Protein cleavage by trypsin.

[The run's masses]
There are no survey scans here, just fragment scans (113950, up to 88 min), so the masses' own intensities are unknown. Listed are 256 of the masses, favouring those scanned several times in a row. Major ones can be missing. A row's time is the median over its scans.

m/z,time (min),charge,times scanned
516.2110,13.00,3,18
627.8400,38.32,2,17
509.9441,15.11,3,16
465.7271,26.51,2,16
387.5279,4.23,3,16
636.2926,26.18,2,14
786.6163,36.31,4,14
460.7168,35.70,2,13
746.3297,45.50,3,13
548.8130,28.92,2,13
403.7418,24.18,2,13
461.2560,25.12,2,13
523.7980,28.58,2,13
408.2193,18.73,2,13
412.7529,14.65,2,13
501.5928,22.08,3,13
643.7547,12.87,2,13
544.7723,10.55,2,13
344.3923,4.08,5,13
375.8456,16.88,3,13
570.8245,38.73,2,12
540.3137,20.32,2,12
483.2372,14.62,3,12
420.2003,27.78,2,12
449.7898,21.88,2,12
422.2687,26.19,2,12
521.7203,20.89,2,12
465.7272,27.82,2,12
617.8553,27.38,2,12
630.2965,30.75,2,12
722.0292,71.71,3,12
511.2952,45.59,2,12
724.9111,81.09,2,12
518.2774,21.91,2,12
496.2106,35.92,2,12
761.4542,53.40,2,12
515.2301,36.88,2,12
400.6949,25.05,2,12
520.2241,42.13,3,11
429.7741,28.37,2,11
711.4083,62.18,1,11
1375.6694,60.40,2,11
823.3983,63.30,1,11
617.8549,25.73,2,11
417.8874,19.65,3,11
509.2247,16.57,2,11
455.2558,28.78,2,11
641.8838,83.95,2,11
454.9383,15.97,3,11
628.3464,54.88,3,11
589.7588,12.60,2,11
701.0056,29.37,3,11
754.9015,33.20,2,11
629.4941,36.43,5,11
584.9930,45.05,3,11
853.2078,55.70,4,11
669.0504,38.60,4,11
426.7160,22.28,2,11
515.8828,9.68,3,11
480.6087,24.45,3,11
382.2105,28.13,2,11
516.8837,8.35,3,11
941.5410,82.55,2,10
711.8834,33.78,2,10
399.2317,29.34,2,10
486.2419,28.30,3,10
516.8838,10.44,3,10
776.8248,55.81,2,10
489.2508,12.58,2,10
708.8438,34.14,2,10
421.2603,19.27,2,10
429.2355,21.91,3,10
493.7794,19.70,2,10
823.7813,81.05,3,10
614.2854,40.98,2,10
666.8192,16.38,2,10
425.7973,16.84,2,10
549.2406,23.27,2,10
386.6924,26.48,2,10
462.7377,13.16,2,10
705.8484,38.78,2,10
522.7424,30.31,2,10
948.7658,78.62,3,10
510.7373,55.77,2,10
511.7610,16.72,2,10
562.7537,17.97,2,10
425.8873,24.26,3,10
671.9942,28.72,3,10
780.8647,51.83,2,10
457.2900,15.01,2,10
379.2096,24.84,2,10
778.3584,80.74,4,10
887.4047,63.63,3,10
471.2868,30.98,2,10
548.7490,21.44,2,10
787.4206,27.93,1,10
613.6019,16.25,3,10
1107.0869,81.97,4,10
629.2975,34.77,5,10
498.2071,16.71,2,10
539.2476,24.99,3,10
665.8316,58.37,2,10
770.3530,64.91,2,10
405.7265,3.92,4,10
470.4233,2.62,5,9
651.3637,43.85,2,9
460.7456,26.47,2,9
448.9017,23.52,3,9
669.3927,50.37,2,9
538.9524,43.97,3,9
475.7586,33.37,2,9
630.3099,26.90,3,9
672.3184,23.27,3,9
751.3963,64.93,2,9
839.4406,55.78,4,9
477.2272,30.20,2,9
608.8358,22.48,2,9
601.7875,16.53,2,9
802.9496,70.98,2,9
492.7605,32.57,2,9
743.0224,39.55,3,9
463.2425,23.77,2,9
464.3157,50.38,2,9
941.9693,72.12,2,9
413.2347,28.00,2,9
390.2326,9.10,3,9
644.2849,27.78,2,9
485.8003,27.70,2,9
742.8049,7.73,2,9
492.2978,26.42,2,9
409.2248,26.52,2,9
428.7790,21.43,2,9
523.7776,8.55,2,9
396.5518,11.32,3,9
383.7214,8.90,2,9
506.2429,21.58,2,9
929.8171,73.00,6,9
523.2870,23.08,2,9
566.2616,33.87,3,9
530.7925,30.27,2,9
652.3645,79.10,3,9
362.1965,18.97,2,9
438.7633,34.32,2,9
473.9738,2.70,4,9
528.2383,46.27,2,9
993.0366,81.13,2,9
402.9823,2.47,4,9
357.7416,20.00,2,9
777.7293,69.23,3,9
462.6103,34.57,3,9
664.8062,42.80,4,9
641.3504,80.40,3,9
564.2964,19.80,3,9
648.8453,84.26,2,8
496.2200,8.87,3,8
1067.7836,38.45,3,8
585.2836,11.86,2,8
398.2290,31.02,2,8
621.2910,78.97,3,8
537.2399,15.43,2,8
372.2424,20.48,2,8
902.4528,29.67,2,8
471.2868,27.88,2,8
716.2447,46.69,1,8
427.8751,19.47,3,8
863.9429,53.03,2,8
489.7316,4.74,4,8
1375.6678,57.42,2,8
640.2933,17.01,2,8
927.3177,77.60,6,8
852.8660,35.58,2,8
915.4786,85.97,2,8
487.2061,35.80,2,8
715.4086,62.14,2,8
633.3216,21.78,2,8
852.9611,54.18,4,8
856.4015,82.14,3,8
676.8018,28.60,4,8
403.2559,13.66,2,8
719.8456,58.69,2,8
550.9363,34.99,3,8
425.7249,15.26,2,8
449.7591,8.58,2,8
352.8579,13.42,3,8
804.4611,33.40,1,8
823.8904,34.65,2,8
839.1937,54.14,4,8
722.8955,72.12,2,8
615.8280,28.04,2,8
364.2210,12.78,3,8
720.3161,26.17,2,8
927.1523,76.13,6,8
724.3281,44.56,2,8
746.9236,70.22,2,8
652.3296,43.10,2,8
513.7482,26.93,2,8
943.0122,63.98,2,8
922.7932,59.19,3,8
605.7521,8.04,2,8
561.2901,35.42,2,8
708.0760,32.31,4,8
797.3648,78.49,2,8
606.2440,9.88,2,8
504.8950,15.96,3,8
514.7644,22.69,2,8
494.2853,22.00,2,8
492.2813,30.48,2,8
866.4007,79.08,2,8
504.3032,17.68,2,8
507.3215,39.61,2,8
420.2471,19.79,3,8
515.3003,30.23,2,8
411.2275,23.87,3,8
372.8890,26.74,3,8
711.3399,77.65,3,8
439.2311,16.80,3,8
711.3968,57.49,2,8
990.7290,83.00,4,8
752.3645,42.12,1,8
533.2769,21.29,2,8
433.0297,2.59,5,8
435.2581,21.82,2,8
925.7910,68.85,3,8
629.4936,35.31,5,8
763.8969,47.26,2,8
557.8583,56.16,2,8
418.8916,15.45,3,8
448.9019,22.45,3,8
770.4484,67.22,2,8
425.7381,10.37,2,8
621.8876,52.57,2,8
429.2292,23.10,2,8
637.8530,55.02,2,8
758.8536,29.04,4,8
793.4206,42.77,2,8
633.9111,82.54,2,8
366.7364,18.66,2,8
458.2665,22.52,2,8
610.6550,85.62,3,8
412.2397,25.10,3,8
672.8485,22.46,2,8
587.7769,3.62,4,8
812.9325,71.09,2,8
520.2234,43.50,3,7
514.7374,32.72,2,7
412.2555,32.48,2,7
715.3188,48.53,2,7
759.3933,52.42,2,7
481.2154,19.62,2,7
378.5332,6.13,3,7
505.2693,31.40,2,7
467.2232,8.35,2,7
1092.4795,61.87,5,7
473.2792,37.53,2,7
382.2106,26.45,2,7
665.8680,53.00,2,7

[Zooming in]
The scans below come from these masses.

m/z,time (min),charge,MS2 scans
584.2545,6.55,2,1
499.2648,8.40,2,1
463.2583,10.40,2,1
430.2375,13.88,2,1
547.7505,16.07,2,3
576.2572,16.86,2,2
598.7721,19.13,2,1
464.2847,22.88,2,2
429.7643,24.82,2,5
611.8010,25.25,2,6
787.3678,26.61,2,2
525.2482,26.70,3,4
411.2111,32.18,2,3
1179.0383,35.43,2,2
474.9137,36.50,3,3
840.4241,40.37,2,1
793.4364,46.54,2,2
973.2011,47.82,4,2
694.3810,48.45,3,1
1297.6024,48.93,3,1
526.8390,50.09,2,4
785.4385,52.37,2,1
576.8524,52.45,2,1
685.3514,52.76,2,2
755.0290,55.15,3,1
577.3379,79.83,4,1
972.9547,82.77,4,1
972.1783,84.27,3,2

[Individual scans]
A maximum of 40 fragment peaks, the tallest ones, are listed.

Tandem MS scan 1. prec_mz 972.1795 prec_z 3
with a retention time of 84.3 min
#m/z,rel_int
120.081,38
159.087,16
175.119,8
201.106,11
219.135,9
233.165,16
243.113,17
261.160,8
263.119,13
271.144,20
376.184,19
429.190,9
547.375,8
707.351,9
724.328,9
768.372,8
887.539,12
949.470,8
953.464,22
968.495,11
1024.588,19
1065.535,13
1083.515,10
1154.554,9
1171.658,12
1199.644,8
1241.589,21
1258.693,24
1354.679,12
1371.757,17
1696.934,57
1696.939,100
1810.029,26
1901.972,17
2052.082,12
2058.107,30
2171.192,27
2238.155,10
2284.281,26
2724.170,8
Peptide call: LFDAETWNQIPEVLSFHNLTITGLR
Confidence in the match: 0.90
Interpreted peaks:
m/z 120.081: F immonium
m/z 175.119: y_1
m/z 233.165: a_2
m/z 261.160: b_2
m/z 376.184: b_3
m/z 429.190: int. WNQ
m/z 887.539: y_8
m/z 1024.588: y_9
m/z 1171.658: y_10
m/z 1258.693: y_11
m/z 1696.939: y_15
m/z 1810.029: y_16

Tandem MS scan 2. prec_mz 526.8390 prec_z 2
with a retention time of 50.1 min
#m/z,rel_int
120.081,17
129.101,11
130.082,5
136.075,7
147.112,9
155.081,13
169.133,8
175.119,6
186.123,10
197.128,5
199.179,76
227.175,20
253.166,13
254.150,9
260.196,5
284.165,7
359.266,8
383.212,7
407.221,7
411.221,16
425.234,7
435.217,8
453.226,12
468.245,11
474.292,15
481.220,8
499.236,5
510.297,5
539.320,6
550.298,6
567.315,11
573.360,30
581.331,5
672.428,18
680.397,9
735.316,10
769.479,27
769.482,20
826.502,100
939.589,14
Peptide call: LLGPVVDVLK
Confidence in the match: 0.99
Interpreted peaks:
m/z 129.101: y_1-H2O
m/z 147.112: y_1
m/z 155.081: int. GP
m/z 169.133: int. PV-CO
m/z 197.128: int. PV
m/z 199.179: a_2
m/z 227.175: b_2
m/z 254.150: int. GPV
m/z 260.196: y_2
m/z 359.266: y_3
m/z 411.221: int. PVVD
m/z 474.292: y_4
m/z 573.360: y_5
m/z 672.428: y_6
m/z 769.482: y_7
m/z 826.502: y_8
m/z 939.589: y_9

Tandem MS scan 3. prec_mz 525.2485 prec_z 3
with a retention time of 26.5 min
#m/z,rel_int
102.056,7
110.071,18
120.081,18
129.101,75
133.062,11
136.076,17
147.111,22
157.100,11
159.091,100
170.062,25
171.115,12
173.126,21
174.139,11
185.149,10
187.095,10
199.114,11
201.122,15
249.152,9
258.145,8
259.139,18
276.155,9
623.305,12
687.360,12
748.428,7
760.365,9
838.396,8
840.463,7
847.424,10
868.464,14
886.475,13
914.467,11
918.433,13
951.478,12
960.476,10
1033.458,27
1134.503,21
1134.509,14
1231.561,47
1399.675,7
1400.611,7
Peptide call: GVWPTDASHFAEEK
Confidence in the match: 0.99
Interpreted peaks:
m/z 102.056: E immonium
m/z 110.071: H immonium
m/z 120.081: F immonium
m/z 129.101: a_2
m/z 147.111: y_1
m/z 157.100: b_2
m/z 159.091: W immonium
m/z 258.145: y_2-H2O
m/z 276.155: y_2
m/z 623.305: y_5
m/z 760.365: y_6
m/z 918.433: y_8
m/z 1033.458: y_9
m/z 1134.509: y_10
m/z 1231.561: y_11
m/z 1400.611: y_12-NH3

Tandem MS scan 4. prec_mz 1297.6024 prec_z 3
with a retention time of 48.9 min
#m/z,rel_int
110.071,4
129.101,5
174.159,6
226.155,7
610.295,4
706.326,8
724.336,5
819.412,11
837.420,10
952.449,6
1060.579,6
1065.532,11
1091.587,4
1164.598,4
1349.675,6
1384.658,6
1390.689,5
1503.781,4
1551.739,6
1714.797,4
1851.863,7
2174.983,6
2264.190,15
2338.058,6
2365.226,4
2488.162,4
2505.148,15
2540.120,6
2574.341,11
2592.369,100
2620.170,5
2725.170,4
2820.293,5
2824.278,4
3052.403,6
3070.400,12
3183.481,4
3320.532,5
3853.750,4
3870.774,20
Peptide call: GPSQAQHISYSLDGGYTFQHYSDNAVLDINSSNFR at M+2
Confidence in the match: 0.90
Interpreted peaks:
m/z 110.071: H immonium
m/z 610.295: y_5
m/z 706.326: b_7
m/z 724.336: y_6
m/z 819.412: b_8
m/z 837.420: y_7
m/z 952.449: y_8
m/z 1065.532: y_9
m/z 1164.598: y_10
m/z 1349.675: y_12
m/z 1384.658: b_13
m/z 1551.739: y_14
m/z 1714.797: y_15
m/z 1851.863: y_16
m/z 2174.983: b_20
m/z 2338.058: b_21
m/z 2505.148: y_22
m/z 2540.120: b_23
m/z 2620.170: y_23
m/z 2725.170: b_25
m/z 2820.293: y_25
m/z 2824.278: b_26
m/z 3052.403: b_28
m/z 3070.400: y_27
m/z 3183.481: y_28
m/z 3320.532: y_29

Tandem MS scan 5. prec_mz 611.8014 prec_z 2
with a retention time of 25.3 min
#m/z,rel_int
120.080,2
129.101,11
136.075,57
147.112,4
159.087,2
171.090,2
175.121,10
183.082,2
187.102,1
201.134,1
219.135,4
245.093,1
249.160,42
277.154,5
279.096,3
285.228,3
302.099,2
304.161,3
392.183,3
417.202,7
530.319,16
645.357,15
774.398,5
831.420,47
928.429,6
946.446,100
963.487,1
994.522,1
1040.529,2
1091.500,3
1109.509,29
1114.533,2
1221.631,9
Peptide call: LYDGEDIIER
Confidence in the match: 0.99
Interpreted peaks:
m/z 136.075: Y immonium
m/z 175.121: y_1
m/z 249.160: a_2
m/z 277.154: b_2
m/z 279.096: int. YD
m/z 302.099: int. DGE
m/z 304.161: y_2
m/z 392.183: b_3
m/z 645.357: y_5
m/z 774.398: y_6
m/z 831.420: y_7
m/z 928.429: y_8-H2O
m/z 946.446: y_8
m/z 1091.500: y_9-H2O
m/z 1109.509: y_9

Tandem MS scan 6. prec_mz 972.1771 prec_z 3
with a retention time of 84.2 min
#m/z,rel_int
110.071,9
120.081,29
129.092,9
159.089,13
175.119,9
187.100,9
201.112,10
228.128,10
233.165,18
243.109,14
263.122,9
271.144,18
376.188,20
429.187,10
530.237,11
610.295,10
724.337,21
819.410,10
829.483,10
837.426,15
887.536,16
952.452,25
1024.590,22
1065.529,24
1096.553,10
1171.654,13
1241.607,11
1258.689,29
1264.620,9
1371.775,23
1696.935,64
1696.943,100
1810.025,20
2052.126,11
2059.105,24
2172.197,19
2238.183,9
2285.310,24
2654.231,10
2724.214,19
The same precursor as scan 1 and at about the same time. The peaks in common include scan 1's b_3, y_1, y_8, y_9, y_10, y_11, y_15 and y_16.
Peptide call: LFDAETWNQIPEVLSFHNLTITGLR
Confidence in the match: 0.90
Interpreted peaks:
m/z 110.071: H immonium
m/z 120.081: F immonium
m/z 159.089: W immonium
m/z 175.119: y_1
m/z 233.165: a_2
m/z 243.109: int. NQ
m/z 376.188: b_3
m/z 429.187: int. WNQ
m/z 530.237: int. TWNQ
m/z 887.536: y_8
m/z 1024.590: y_9
m/z 1171.654: y_10
m/z 1258.689: y_11
m/z 1371.775: y_12
m/z 1696.935: y_15
m/z 1810.025: y_16
m/z 2052.126: y_18
m/z 2238.183: y_19

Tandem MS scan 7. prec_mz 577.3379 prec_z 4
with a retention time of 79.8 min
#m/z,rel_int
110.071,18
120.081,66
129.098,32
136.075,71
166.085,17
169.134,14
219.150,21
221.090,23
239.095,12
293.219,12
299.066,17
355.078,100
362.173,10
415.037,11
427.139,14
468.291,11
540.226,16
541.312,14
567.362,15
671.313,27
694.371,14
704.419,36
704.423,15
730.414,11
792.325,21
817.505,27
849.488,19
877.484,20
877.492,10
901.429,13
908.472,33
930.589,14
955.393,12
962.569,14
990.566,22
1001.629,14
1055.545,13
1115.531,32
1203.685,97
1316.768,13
Peptide call: IPVKYLEFISDAIIHVLHAK
Confidence in the match: 0.90
Interpreted peaks:
m/z 110.071: H immonium
m/z 120.081: F immonium
m/z 136.075: Y immonium
m/z 468.291: y_4
m/z 567.362: y_5
m/z 704.419: y_6
m/z 730.414: int. PVKYLE
m/z 817.505: y_7
m/z 930.589: y_8
m/z 962.569: a_8
m/z 990.566: b_8
m/z 1001.629: y_9
m/z 1203.685: y_11
m/z 1316.768: y_12

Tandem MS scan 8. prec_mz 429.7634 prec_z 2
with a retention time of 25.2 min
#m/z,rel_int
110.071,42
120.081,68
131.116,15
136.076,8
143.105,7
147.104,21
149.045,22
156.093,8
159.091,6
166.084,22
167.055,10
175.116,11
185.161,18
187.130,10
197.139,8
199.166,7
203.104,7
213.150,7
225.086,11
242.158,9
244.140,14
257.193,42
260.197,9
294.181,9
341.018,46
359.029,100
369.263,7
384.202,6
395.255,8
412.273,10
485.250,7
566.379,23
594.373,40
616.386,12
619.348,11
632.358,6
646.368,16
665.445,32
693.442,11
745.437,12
Peptide call: LVRPQVF
Confidence in the match: 0.98
Interpreted peaks:
m/z 120.081: F immonium
m/z 166.084: y_1
m/z 369.263: b_3
m/z 566.379: a_5
m/z 594.373: b_5
m/z 646.368: y_5
m/z 665.445: a_6
m/z 693.442: b_6
m/z 745.437: y_6

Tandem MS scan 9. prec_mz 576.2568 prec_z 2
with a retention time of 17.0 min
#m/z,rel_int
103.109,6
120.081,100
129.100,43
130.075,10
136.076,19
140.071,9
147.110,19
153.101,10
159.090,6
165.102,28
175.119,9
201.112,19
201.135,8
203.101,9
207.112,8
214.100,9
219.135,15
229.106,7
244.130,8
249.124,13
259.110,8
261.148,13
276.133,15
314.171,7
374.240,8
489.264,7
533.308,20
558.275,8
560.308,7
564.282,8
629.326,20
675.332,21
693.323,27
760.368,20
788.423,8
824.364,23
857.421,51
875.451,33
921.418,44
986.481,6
Peptide call: ETPMEEIM[Oxidation]R
Confidence in the match: 0.99
Interpreted peaks:
m/z 175.119: y_1
m/z 203.101: a_2
m/z 564.282: y_4
m/z 629.326: y_5-CH4SO
m/z 693.323: y_5
m/z 760.368: y_6-CH4SO
m/z 824.364: y_6
m/z 857.421: y_7-CH4SO
m/z 921.418: y_7

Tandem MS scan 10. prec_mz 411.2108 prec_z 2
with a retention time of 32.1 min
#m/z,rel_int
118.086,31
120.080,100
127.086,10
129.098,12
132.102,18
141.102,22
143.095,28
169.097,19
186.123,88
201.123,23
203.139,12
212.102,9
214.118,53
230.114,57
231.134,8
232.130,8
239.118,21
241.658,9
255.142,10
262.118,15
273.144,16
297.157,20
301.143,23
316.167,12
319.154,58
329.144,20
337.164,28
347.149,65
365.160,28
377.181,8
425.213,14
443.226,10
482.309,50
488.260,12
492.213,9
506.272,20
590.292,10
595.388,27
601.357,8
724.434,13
Peptide call: NVTQFNV
Confidence in the match: 0.95
Interpreted peaks:
m/z 118.086: y_1
m/z 120.080: F immonium
m/z 186.123: a_2
m/z 214.118: b_2
m/z 232.130: y_2
m/z 297.157: b_3-H2O
m/z 377.181: int. TQF
m/z 425.213: b_4-H2O
m/z 443.226: b_4
m/z 590.292: b_5

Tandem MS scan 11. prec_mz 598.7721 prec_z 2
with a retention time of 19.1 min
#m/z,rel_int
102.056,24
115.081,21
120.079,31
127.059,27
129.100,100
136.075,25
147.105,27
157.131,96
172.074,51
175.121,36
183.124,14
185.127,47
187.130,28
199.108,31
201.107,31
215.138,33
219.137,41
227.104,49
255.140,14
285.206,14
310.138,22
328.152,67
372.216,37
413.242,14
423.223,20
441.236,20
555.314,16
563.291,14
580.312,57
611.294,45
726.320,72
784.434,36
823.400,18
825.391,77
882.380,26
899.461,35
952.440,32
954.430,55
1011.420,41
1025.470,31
Peptide call: GNAEVDSWYR
Confidence in the match: 0.99
Interpreted peaks:
m/z 102.056: E immonium
m/z 136.075: Y immonium
m/z 172.074: b_2
m/z 175.121: y_1
m/z 611.294: y_4
m/z 726.320: y_5
m/z 825.391: y_6
m/z 954.430: y_7
m/z 1025.470: y_8

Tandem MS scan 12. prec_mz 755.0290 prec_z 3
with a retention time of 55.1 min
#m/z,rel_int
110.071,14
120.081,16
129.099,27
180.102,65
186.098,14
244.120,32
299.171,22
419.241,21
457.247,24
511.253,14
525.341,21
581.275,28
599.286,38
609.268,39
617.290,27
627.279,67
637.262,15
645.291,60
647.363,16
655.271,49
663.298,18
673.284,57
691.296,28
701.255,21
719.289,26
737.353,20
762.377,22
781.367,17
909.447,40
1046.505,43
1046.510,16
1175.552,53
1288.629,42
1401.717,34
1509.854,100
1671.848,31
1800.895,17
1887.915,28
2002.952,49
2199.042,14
Peptide call: IM[Oxidation]DSEGNVLIEHFDVEPFR
Confidence in the match: 0.99
Interpreted peaks:
m/z 110.071: H immonium
m/z 120.081: F immonium
m/z 419.241: y_3
m/z 762.377: y_6
m/z 909.447: y_7
m/z 1046.505: y_8
m/z 1175.552: y_9
m/z 1288.629: y_10
m/z 1401.717: y_11
m/z 1671.848: y_14
m/z 1800.895: y_15
m/z 1887.915: y_16
m/z 2002.952: y_17

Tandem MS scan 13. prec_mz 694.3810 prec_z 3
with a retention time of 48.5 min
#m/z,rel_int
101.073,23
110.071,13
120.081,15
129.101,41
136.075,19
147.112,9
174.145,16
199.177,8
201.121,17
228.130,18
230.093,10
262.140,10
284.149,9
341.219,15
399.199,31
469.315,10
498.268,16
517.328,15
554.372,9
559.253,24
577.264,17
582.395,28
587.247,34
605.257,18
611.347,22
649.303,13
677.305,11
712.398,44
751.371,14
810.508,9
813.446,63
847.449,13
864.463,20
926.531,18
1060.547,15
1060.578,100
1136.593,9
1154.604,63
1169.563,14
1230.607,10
Peptide call: KLNLILDDGGDLTTLVHDK at M+1
Confidence in the match: 0.99
Interpreted peaks:
m/z 110.071: H immonium
m/z 129.101: y_1-H2O
m/z 147.112: y_1
m/z 262.140: y_2
m/z 341.219: int. LNL
m/z 399.199: y_3
m/z 469.315: b_4
m/z 498.268: y_4
m/z 582.395: b_5
m/z 611.347: y_5
m/z 712.398: y_6
m/z 810.508: b_7
m/z 813.446: y_7
m/z 926.531: y_8
m/z 1136.593: b_11-H2O
m/z 1154.604: b_11

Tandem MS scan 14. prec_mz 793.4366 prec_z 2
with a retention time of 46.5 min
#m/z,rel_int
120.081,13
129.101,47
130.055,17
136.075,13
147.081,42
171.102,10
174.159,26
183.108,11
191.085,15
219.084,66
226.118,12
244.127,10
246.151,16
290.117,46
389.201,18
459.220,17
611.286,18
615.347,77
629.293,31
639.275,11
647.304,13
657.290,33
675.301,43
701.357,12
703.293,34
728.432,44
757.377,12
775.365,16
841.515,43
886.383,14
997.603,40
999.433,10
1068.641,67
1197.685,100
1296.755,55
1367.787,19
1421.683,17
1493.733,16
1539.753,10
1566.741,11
Peptide call: M[Oxidation]AAVEAK[Formyl]LLPETLR
Confidence in the match: 0.90
Interpreted peaks:
m/z 191.085: a_2
m/z 226.118: b_3-CH4SO
m/z 290.117: b_3
m/z 615.347: y_5
m/z 728.432: y_6
m/z 841.515: y_7
m/z 997.603: y_8
m/z 1068.641: y_9
m/z 1197.685: y_10
m/z 1296.755: y_11
m/z 1367.787: y_12

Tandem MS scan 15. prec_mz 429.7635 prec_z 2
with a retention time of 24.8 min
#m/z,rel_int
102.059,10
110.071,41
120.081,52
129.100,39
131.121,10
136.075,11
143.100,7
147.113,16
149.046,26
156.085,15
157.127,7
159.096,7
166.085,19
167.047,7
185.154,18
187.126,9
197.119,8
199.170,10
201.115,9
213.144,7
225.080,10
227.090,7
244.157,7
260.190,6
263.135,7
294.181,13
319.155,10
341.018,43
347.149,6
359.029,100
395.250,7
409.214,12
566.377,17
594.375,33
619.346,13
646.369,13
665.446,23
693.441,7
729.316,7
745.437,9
Same precursor as scan 8 and at about the same time. Shared peaks include that scan's b_5, b_6, y_1, y_5 and y_6.
Peptide call: LVRPQVF
Confidence in the match: 0.95
Interpreted peaks:
m/z 120.081: F immonium
m/z 166.085: y_1
m/z 566.377: a_5
m/z 594.375: b_5
m/z 646.369: y_5
m/z 665.446: a_6
m/z 693.441: b_6
m/z 745.437: y_6

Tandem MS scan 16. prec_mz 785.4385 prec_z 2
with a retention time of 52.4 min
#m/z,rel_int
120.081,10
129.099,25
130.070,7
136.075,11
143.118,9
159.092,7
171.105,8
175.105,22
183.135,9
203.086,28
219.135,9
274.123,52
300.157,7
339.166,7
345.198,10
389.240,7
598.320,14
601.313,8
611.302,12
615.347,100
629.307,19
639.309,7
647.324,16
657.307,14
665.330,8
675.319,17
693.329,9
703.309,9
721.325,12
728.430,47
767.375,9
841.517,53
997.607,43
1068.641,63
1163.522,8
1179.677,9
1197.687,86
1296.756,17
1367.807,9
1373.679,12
Compared with scan 14, the neutral mass is about 16.00 Da lighter. Recurring here: scan 14's y_5, y_6, y_7, y_8, y_9, y_10 and y_11. Shifted by that mass: scan 14's b_3 to 274.123.
Peptide call: MAAVEAK[Formyl]LLPETLR
Confidence in the match: 0.90
Interpreted peaks:
m/z 203.086: b_2
m/z 274.123: b_3
m/z 300.157: int. AVE
m/z 598.320: y_5-NH3
m/z 615.347: y_5
m/z 728.430: y_6
m/z 841.517: y_7
m/z 997.607: y_8
m/z 1068.641: y_9
m/z 1179.677: y_10-H2O
m/z 1197.687: y_10
m/z 1296.756: y_11

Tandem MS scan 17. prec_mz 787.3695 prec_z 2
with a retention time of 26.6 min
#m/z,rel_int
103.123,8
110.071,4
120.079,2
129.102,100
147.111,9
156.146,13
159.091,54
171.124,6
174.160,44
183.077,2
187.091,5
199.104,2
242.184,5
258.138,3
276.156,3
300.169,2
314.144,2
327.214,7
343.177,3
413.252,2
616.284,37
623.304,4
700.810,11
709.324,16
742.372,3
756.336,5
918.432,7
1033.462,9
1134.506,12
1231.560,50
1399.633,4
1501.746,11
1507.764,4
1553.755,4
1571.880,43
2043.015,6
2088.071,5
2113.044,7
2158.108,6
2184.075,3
The same neutral mass as scan 3, in a different charge state and at about the same time. Shared peaks include that scan's y_1, y_2, y_5, y_8, y_9, y_10 and y_11.
Peptide call: GVWPTDASHFAEEK
Confidence in the match: 0.99
Interpreted peaks:
m/z 110.071: H immonium
m/z 120.079: F immonium
m/z 129.102: a_2
m/z 147.111: y_1
m/z 159.091: W immonium
m/z 276.156: y_2
m/z 343.177: b_3
m/z 616.284: y_11(2+)
m/z 623.304: y_5
m/z 700.810: y_12-NH3(2+)
m/z 709.324: y_12(2+)
m/z 918.432: y_8
m/z 1033.462: y_9
m/z 1134.506: y_10
m/z 1231.560: y_11
m/z 1399.633: y_12-H2O

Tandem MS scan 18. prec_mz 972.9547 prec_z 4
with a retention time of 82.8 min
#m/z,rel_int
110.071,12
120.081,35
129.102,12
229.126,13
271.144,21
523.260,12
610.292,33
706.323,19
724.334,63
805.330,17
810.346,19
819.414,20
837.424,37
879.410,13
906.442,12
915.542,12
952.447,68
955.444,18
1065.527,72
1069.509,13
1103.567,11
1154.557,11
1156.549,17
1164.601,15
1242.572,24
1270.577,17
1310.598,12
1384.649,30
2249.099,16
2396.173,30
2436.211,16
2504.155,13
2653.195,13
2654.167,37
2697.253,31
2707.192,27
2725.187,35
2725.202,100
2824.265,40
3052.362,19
Peptide call: GPSQAQHISYSLDGGYTFQHYSDNAVLDINSSNFR
Confidence in the match: 0.99
Interpreted peaks:
m/z 110.071: H immonium
m/z 120.081: F immonium
m/z 523.260: y_4
m/z 610.292: y_5
m/z 706.323: b_7
m/z 724.334: y_6
m/z 819.414: b_8
m/z 837.424: y_7
m/z 906.442: b_9
m/z 952.447: y_8
m/z 955.444: b_18(2+)
m/z 1065.527: y_9
m/z 1069.509: b_10
m/z 1156.549: b_11
m/z 1164.601: y_10
m/z 1270.577: b_23(2+)
m/z 1310.598: y_23(2+)
m/z 1384.649: b_13
m/z 2654.167: b_24
m/z 2707.192: b_25-H2O
m/z 2725.187: b_25
m/z 2824.265: b_26
m/z 3052.362: b_28

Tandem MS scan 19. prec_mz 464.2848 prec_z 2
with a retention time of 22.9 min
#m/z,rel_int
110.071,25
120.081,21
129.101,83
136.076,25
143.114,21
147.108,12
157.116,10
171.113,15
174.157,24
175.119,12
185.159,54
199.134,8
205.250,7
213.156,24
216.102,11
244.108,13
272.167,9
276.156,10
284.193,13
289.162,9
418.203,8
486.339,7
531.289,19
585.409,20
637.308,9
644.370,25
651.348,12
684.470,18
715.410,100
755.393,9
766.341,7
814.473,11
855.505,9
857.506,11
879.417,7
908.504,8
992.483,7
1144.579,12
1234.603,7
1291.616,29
Peptide call: LVALIENR
Confidence in the match: 0.99
Interpreted peaks:
m/z 175.119: y_1
m/z 213.156: b_2
m/z 284.193: b_3
m/z 289.162: y_2
m/z 418.203: y_3
m/z 531.289: y_4
m/z 644.370: y_5
m/z 715.410: y_6
m/z 814.473: y_7

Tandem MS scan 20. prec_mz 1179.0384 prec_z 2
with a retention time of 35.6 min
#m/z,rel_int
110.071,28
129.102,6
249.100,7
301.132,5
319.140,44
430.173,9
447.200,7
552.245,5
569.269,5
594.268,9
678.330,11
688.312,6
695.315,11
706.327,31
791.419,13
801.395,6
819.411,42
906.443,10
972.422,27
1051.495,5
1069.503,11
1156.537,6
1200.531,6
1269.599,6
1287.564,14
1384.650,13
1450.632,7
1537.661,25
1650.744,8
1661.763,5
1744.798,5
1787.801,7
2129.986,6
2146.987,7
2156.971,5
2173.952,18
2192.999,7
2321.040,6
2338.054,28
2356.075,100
Peptide call: GPSQAQHISYSLDGGYTFEHY
Confidence in the match: 0.90
Interpreted peaks:
m/z 110.071: H immonium
m/z 301.132: y_2-H2O
m/z 319.140: y_2
m/z 430.173: y_3-H2O
m/z 552.245: b_6-NH3
m/z 569.269: b_6
m/z 678.330: a_7
m/z 688.312: b_7-H2O
m/z 706.327: b_7
m/z 791.419: a_8
m/z 801.395: b_8-H2O
m/z 819.411: b_8
m/z 906.443: b_9
m/z 1051.495: b_10-H2O
m/z 1069.503: b_10
m/z 1156.537: b_11
m/z 1384.650: b_13
m/z 1661.763: b_16
m/z 1744.798: b_17-H2O

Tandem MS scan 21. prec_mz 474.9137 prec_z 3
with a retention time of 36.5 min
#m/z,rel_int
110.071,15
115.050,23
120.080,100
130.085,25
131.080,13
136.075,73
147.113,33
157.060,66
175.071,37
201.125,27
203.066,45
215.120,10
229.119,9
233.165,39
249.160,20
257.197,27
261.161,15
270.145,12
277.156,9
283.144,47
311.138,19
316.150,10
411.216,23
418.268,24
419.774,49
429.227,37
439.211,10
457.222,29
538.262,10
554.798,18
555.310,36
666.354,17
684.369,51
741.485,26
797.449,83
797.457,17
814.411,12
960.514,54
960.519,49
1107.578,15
Peptide call: SDLFYLEHGTLK
Confidence in the match: 0.99
Interpreted peaks:
m/z 110.071: H immonium
m/z 120.080: F immonium
m/z 130.085: y_1-NH3
m/z 136.075: Y immonium
m/z 147.113: y_1
m/z 175.071: a_2
m/z 201.125: y_4-NH3(2+)
m/z 203.066: b_2
m/z 229.119: int. DL
m/z 233.165: int. LF-CO
m/z 249.160: int. YL-CO
m/z 261.161: int. LF
m/z 277.156: int. YL
m/z 283.144: int. FY-CO
m/z 311.138: int. FY
m/z 316.150: b_3
m/z 418.268: y_4
m/z 666.354: y_6-H2O
m/z 684.369: y_6
m/z 797.449: y_7
m/z 960.514: y_8
m/z 1107.578: y_9

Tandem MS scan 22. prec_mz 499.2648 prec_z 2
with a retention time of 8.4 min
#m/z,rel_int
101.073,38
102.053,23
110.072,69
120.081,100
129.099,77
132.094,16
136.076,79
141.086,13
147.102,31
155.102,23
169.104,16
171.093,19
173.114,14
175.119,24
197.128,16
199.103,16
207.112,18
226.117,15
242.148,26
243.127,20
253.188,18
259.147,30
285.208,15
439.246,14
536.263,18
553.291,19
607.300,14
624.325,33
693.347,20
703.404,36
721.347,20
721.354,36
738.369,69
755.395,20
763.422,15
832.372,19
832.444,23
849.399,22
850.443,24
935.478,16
Peptide call: none found

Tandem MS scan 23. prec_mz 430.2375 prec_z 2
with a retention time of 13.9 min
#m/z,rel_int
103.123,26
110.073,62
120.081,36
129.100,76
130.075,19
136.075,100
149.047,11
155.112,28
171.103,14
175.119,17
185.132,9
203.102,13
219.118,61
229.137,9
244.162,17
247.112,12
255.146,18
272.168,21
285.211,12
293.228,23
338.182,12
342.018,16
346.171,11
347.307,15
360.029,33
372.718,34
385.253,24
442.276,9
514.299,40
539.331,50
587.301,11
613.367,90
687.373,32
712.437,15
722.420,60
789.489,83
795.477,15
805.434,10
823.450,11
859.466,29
Peptide call: M[Oxidation]VVEIPR
Confidence in the match: 0.99
Interpreted peaks:
m/z 175.119: y_1
m/z 219.118: a_2
m/z 247.112: b_2
m/z 255.146: y_2-NH3
m/z 272.168: y_2
m/z 385.253: y_3
m/z 514.299: y_4
m/z 613.367: y_5
m/z 712.437: y_6
m/z 859.466: parent

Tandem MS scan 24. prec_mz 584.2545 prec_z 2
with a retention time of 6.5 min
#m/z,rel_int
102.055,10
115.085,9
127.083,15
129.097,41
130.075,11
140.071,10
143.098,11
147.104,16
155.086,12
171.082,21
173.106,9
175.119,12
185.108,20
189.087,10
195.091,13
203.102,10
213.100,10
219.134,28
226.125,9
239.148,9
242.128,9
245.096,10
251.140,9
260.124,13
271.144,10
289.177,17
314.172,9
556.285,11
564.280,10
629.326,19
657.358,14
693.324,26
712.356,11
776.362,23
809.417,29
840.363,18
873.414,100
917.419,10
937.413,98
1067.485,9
Against scan 9, this peptide measures about 16.00 Da heavier. Shared peaks include that scan's y_1, y_4 and y_5. Shifted by that mass: scan 9's y_6 to 840.363, y_7 to 937.413.
Peptide call: ETPM[Oxidation]EEIM[Oxidation]R
Confidence in the match: 0.99
Interpreted peaks:
m/z 102.055: a_1
m/z 175.119: y_1
m/z 203.102: a_2
m/z 564.280: y_4
m/z 629.326: y_5-CH4SO
m/z 693.324: y_5
m/z 776.362: y_6-CH4SO
m/z 840.363: y_6
m/z 873.414: y_7-CH4SO
m/z 937.413: y_7

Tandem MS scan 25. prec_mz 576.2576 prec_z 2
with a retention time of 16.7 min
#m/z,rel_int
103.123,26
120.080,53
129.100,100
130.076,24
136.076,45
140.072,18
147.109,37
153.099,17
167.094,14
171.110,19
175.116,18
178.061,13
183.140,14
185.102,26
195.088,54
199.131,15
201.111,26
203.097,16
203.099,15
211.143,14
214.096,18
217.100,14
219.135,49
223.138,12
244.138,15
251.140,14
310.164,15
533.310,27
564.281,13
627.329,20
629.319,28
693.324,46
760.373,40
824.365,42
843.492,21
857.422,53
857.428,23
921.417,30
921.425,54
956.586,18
The same precursor as scan 9 and at about the same time. Recurring here: scan 9's y_1, y_4, y_5, y_6 and y_7.
Peptide call: ETPMEEIM[Oxidation]R
Confidence in the match: 0.90
Interpreted peaks:
m/z 175.116: y_1
m/z 564.281: y_4
m/z 693.324: y_5
m/z 824.365: y_6
m/z 857.422: y_7-CH4SO
m/z 921.417: y_7

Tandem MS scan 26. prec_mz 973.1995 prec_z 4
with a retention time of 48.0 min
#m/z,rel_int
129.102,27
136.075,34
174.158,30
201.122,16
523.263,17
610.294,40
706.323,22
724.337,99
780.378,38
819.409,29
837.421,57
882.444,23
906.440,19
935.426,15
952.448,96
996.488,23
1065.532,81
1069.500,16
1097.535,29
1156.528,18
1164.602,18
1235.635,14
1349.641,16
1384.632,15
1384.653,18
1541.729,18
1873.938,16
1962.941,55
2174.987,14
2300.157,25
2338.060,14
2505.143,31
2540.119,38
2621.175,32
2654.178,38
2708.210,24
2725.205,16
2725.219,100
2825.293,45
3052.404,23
Peptide call: GPSQAQHISYSLDGGYTFQHYSDNAVLDINSSNFR at M+1
Confidence in the match: 0.55
Alternatives: GPSQAQHISYSLDGGYTFQHYSDN[Deamidated]AVLDINSSNFR (0.25)
The 1 Da shift has two readings: isotope or deamidation.
Interpreted peaks (first sequence):
m/z 136.075: Y immonium
m/z 201.122: int. IS
m/z 523.263: y_4
m/z 610.294: y_5
m/z 706.323: b_7
m/z 724.337: y_6
m/z 819.409: b_8
m/z 837.421: y_7
m/z 906.440: b_9
m/z 935.426: y_8-NH3
m/z 952.448: y_8
m/z 1065.532: y_9
m/z 1069.500: b_10
m/z 1156.528: b_11
m/z 1164.602: y_10
m/z 1235.635: y_11
m/z 1384.653: b_13
m/z 2174.987: b_20
m/z 2338.060: b_21
m/z 2505.143: y_22
m/z 2540.119: b_23
m/z 2654.178: b_24
m/z 2708.210: b_25-NH3
m/z 2725.205: b_25
m/z 3052.404: b_28

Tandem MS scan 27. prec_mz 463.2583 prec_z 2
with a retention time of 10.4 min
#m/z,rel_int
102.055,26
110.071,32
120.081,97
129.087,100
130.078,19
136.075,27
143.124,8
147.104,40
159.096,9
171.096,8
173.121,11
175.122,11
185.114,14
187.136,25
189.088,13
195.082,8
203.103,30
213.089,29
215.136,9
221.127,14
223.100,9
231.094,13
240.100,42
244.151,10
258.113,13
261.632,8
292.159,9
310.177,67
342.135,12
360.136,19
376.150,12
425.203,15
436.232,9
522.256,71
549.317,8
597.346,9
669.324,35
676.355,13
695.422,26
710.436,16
Peptide call: unassigned

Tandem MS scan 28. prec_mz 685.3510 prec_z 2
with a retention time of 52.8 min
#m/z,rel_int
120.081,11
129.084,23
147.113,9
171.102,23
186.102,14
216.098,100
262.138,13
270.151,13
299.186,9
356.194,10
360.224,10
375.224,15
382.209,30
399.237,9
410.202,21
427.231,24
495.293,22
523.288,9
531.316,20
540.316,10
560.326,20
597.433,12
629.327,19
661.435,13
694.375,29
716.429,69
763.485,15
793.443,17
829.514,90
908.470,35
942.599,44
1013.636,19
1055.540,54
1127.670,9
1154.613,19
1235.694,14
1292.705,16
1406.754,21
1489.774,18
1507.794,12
Peptide call: TNVFDVYGVIDK
Confidence in the match: 0.99
Interpreted peaks:
m/z 120.081: F immonium
m/z 147.113: y_1
m/z 216.098: b_2
m/z 262.138: y_2
m/z 375.224: y_3
m/z 531.316: y_5
m/z 694.375: y_6
m/z 793.443: y_7
m/z 908.470: y_8
m/z 1055.540: y_9
m/z 1154.613: y_10

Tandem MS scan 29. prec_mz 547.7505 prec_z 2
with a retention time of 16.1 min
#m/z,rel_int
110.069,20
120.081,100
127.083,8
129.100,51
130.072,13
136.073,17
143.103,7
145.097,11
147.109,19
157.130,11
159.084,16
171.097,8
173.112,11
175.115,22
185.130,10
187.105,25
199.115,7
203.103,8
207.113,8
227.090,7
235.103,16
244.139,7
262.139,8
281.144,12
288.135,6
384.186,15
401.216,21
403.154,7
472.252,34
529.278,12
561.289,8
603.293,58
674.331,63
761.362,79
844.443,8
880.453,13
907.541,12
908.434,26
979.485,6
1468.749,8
Peptide call: ADFSAMAPER
Confidence in the match: 0.99
Interpreted peaks:
m/z 120.081: F immonium
m/z 384.186: y_3-NH3
m/z 401.216: y_3
m/z 472.252: y_4
m/z 603.293: y_5
m/z 674.331: y_6
m/z 761.362: y_7
m/z 908.434: y_8

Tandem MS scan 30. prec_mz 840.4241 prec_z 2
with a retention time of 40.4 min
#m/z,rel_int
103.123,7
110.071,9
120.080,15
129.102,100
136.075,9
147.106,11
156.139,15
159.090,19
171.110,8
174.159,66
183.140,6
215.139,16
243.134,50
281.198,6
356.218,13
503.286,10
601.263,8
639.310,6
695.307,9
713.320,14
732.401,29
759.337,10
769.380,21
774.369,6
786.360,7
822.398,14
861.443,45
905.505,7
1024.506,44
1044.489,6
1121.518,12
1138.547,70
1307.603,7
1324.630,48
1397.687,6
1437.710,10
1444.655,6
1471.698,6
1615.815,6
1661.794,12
Peptide call: IEIWNYETQTQVR
Confidence in the match: 0.99
Interpreted peaks:
m/z 136.075: Y immonium
m/z 159.090: W immonium
m/z 215.139: a_2
m/z 243.134: b_2
m/z 356.218: b_3
m/z 639.310: b_5-NH3
m/z 732.401: y_6
m/z 861.443: y_7
m/z 1024.506: y_8
m/z 1121.518: y_9-NH3
m/z 1138.547: y_9
m/z 1307.603: y_10-NH3
m/z 1324.630: y_10
m/z 1437.710: y_11

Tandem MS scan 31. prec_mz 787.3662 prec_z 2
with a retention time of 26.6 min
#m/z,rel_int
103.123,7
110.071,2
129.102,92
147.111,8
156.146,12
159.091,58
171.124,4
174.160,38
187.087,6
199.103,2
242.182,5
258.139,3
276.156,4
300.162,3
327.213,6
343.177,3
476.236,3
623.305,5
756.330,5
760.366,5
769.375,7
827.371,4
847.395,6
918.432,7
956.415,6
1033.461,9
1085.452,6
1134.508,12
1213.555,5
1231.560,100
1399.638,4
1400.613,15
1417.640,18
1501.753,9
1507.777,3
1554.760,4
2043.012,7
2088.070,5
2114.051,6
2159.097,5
Same neutral mass as scan 3, in a different charge state and at about the same time. The peaks in common include scan 3's y_1, y_2, y_5, y_6, y_8, y_9, y_10 and y_11.
Peptide call: GVWPTDASHFAEEK
Confidence in the match: 0.99
Interpreted peaks:
m/z 110.071: H immonium
m/z 129.102: a_2
m/z 147.111: y_1
m/z 159.091: W immonium
m/z 276.156: y_2
m/z 343.177: b_3
m/z 476.236: y_4
m/z 623.305: y_5
m/z 760.366: y_6
m/z 847.395: y_7
m/z 918.432: y_8
m/z 1033.461: y_9
m/z 1134.508: y_10
m/z 1213.555: y_11-H2O
m/z 1231.560: y_11
m/z 1399.638: y_12-H2O
m/z 1400.613: y_12-NH3
m/z 1417.640: y_12

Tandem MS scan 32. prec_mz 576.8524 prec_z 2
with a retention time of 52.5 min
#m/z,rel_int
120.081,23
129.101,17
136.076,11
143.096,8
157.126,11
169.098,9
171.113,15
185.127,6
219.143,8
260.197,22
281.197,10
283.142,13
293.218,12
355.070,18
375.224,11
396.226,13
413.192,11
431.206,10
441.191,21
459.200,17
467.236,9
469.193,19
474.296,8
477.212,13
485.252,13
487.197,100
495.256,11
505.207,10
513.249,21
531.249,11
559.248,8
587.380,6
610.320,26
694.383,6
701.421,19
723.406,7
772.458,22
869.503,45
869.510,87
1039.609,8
Peptide call: LGLPANLVDLK
Confidence in the match: 0.99
Interpreted peaks:
m/z 129.101: y_1-H2O
m/z 171.113: b_2
m/z 260.197: y_2
m/z 283.142: int. PAN
m/z 375.224: y_3
m/z 396.226: int. LPAN
m/z 474.296: y_4
m/z 587.380: y_5
m/z 610.320: int. PANLVD
m/z 701.421: y_6
m/z 772.458: y_7
m/z 869.510: y_8
m/z 1039.609: y_10

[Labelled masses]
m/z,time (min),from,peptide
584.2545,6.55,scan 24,ETPM[Oxidation]EEIM[Oxidation]R
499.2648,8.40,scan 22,unknown
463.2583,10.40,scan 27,unknown
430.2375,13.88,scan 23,M[Oxidation]VVEIPR
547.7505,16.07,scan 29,ADFSAMAPER
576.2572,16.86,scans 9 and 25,ETPMEEIM[Oxidation]R
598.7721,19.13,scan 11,GNAEVDSWYR
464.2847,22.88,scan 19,LVALIENR
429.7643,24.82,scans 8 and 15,LVRPQVF
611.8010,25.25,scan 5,LYDGEDIIER
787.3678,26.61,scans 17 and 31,GVWPTDASHFAEEK
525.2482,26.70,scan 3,GVWPTDASHFAEEK
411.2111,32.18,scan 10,NVTQFNV
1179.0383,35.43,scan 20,GPSQAQHISYSLDGGYTFEHY
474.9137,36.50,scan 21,SDLFYLEHGTLK
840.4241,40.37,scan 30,IEIWNYETQTQVR
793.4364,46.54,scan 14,M[Oxidation]AAVEAK[Formyl]LLPETLR
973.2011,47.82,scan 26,GPSQAQHISYSLDGGYTFQHYSDNAVLDINSSNFR at M+1 (uncertain)
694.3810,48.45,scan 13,KLNLILDDGGDLTTLVHDK at M+1
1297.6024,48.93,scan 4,GPSQAQHISYSLDGGYTFQHYSDNAVLDINSSNFR at M+2
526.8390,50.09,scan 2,LLGPVVDVLK
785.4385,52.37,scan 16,MAAVEAK[Formyl]LLPETLR
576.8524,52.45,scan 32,LGLPANLVDLK
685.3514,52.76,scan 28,TNVFDVYGVIDK
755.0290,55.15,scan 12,IM[Oxidation]DSEGNVLIEHFDVEPFR
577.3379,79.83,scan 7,IPVKYLEFISDAIIHVLHAK
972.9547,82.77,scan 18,GPSQAQHISYSLDGGYTFQHYSDNAVLDINSSNFR
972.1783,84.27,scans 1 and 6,LFDAETWNQIPEVLSFHNLTITGLR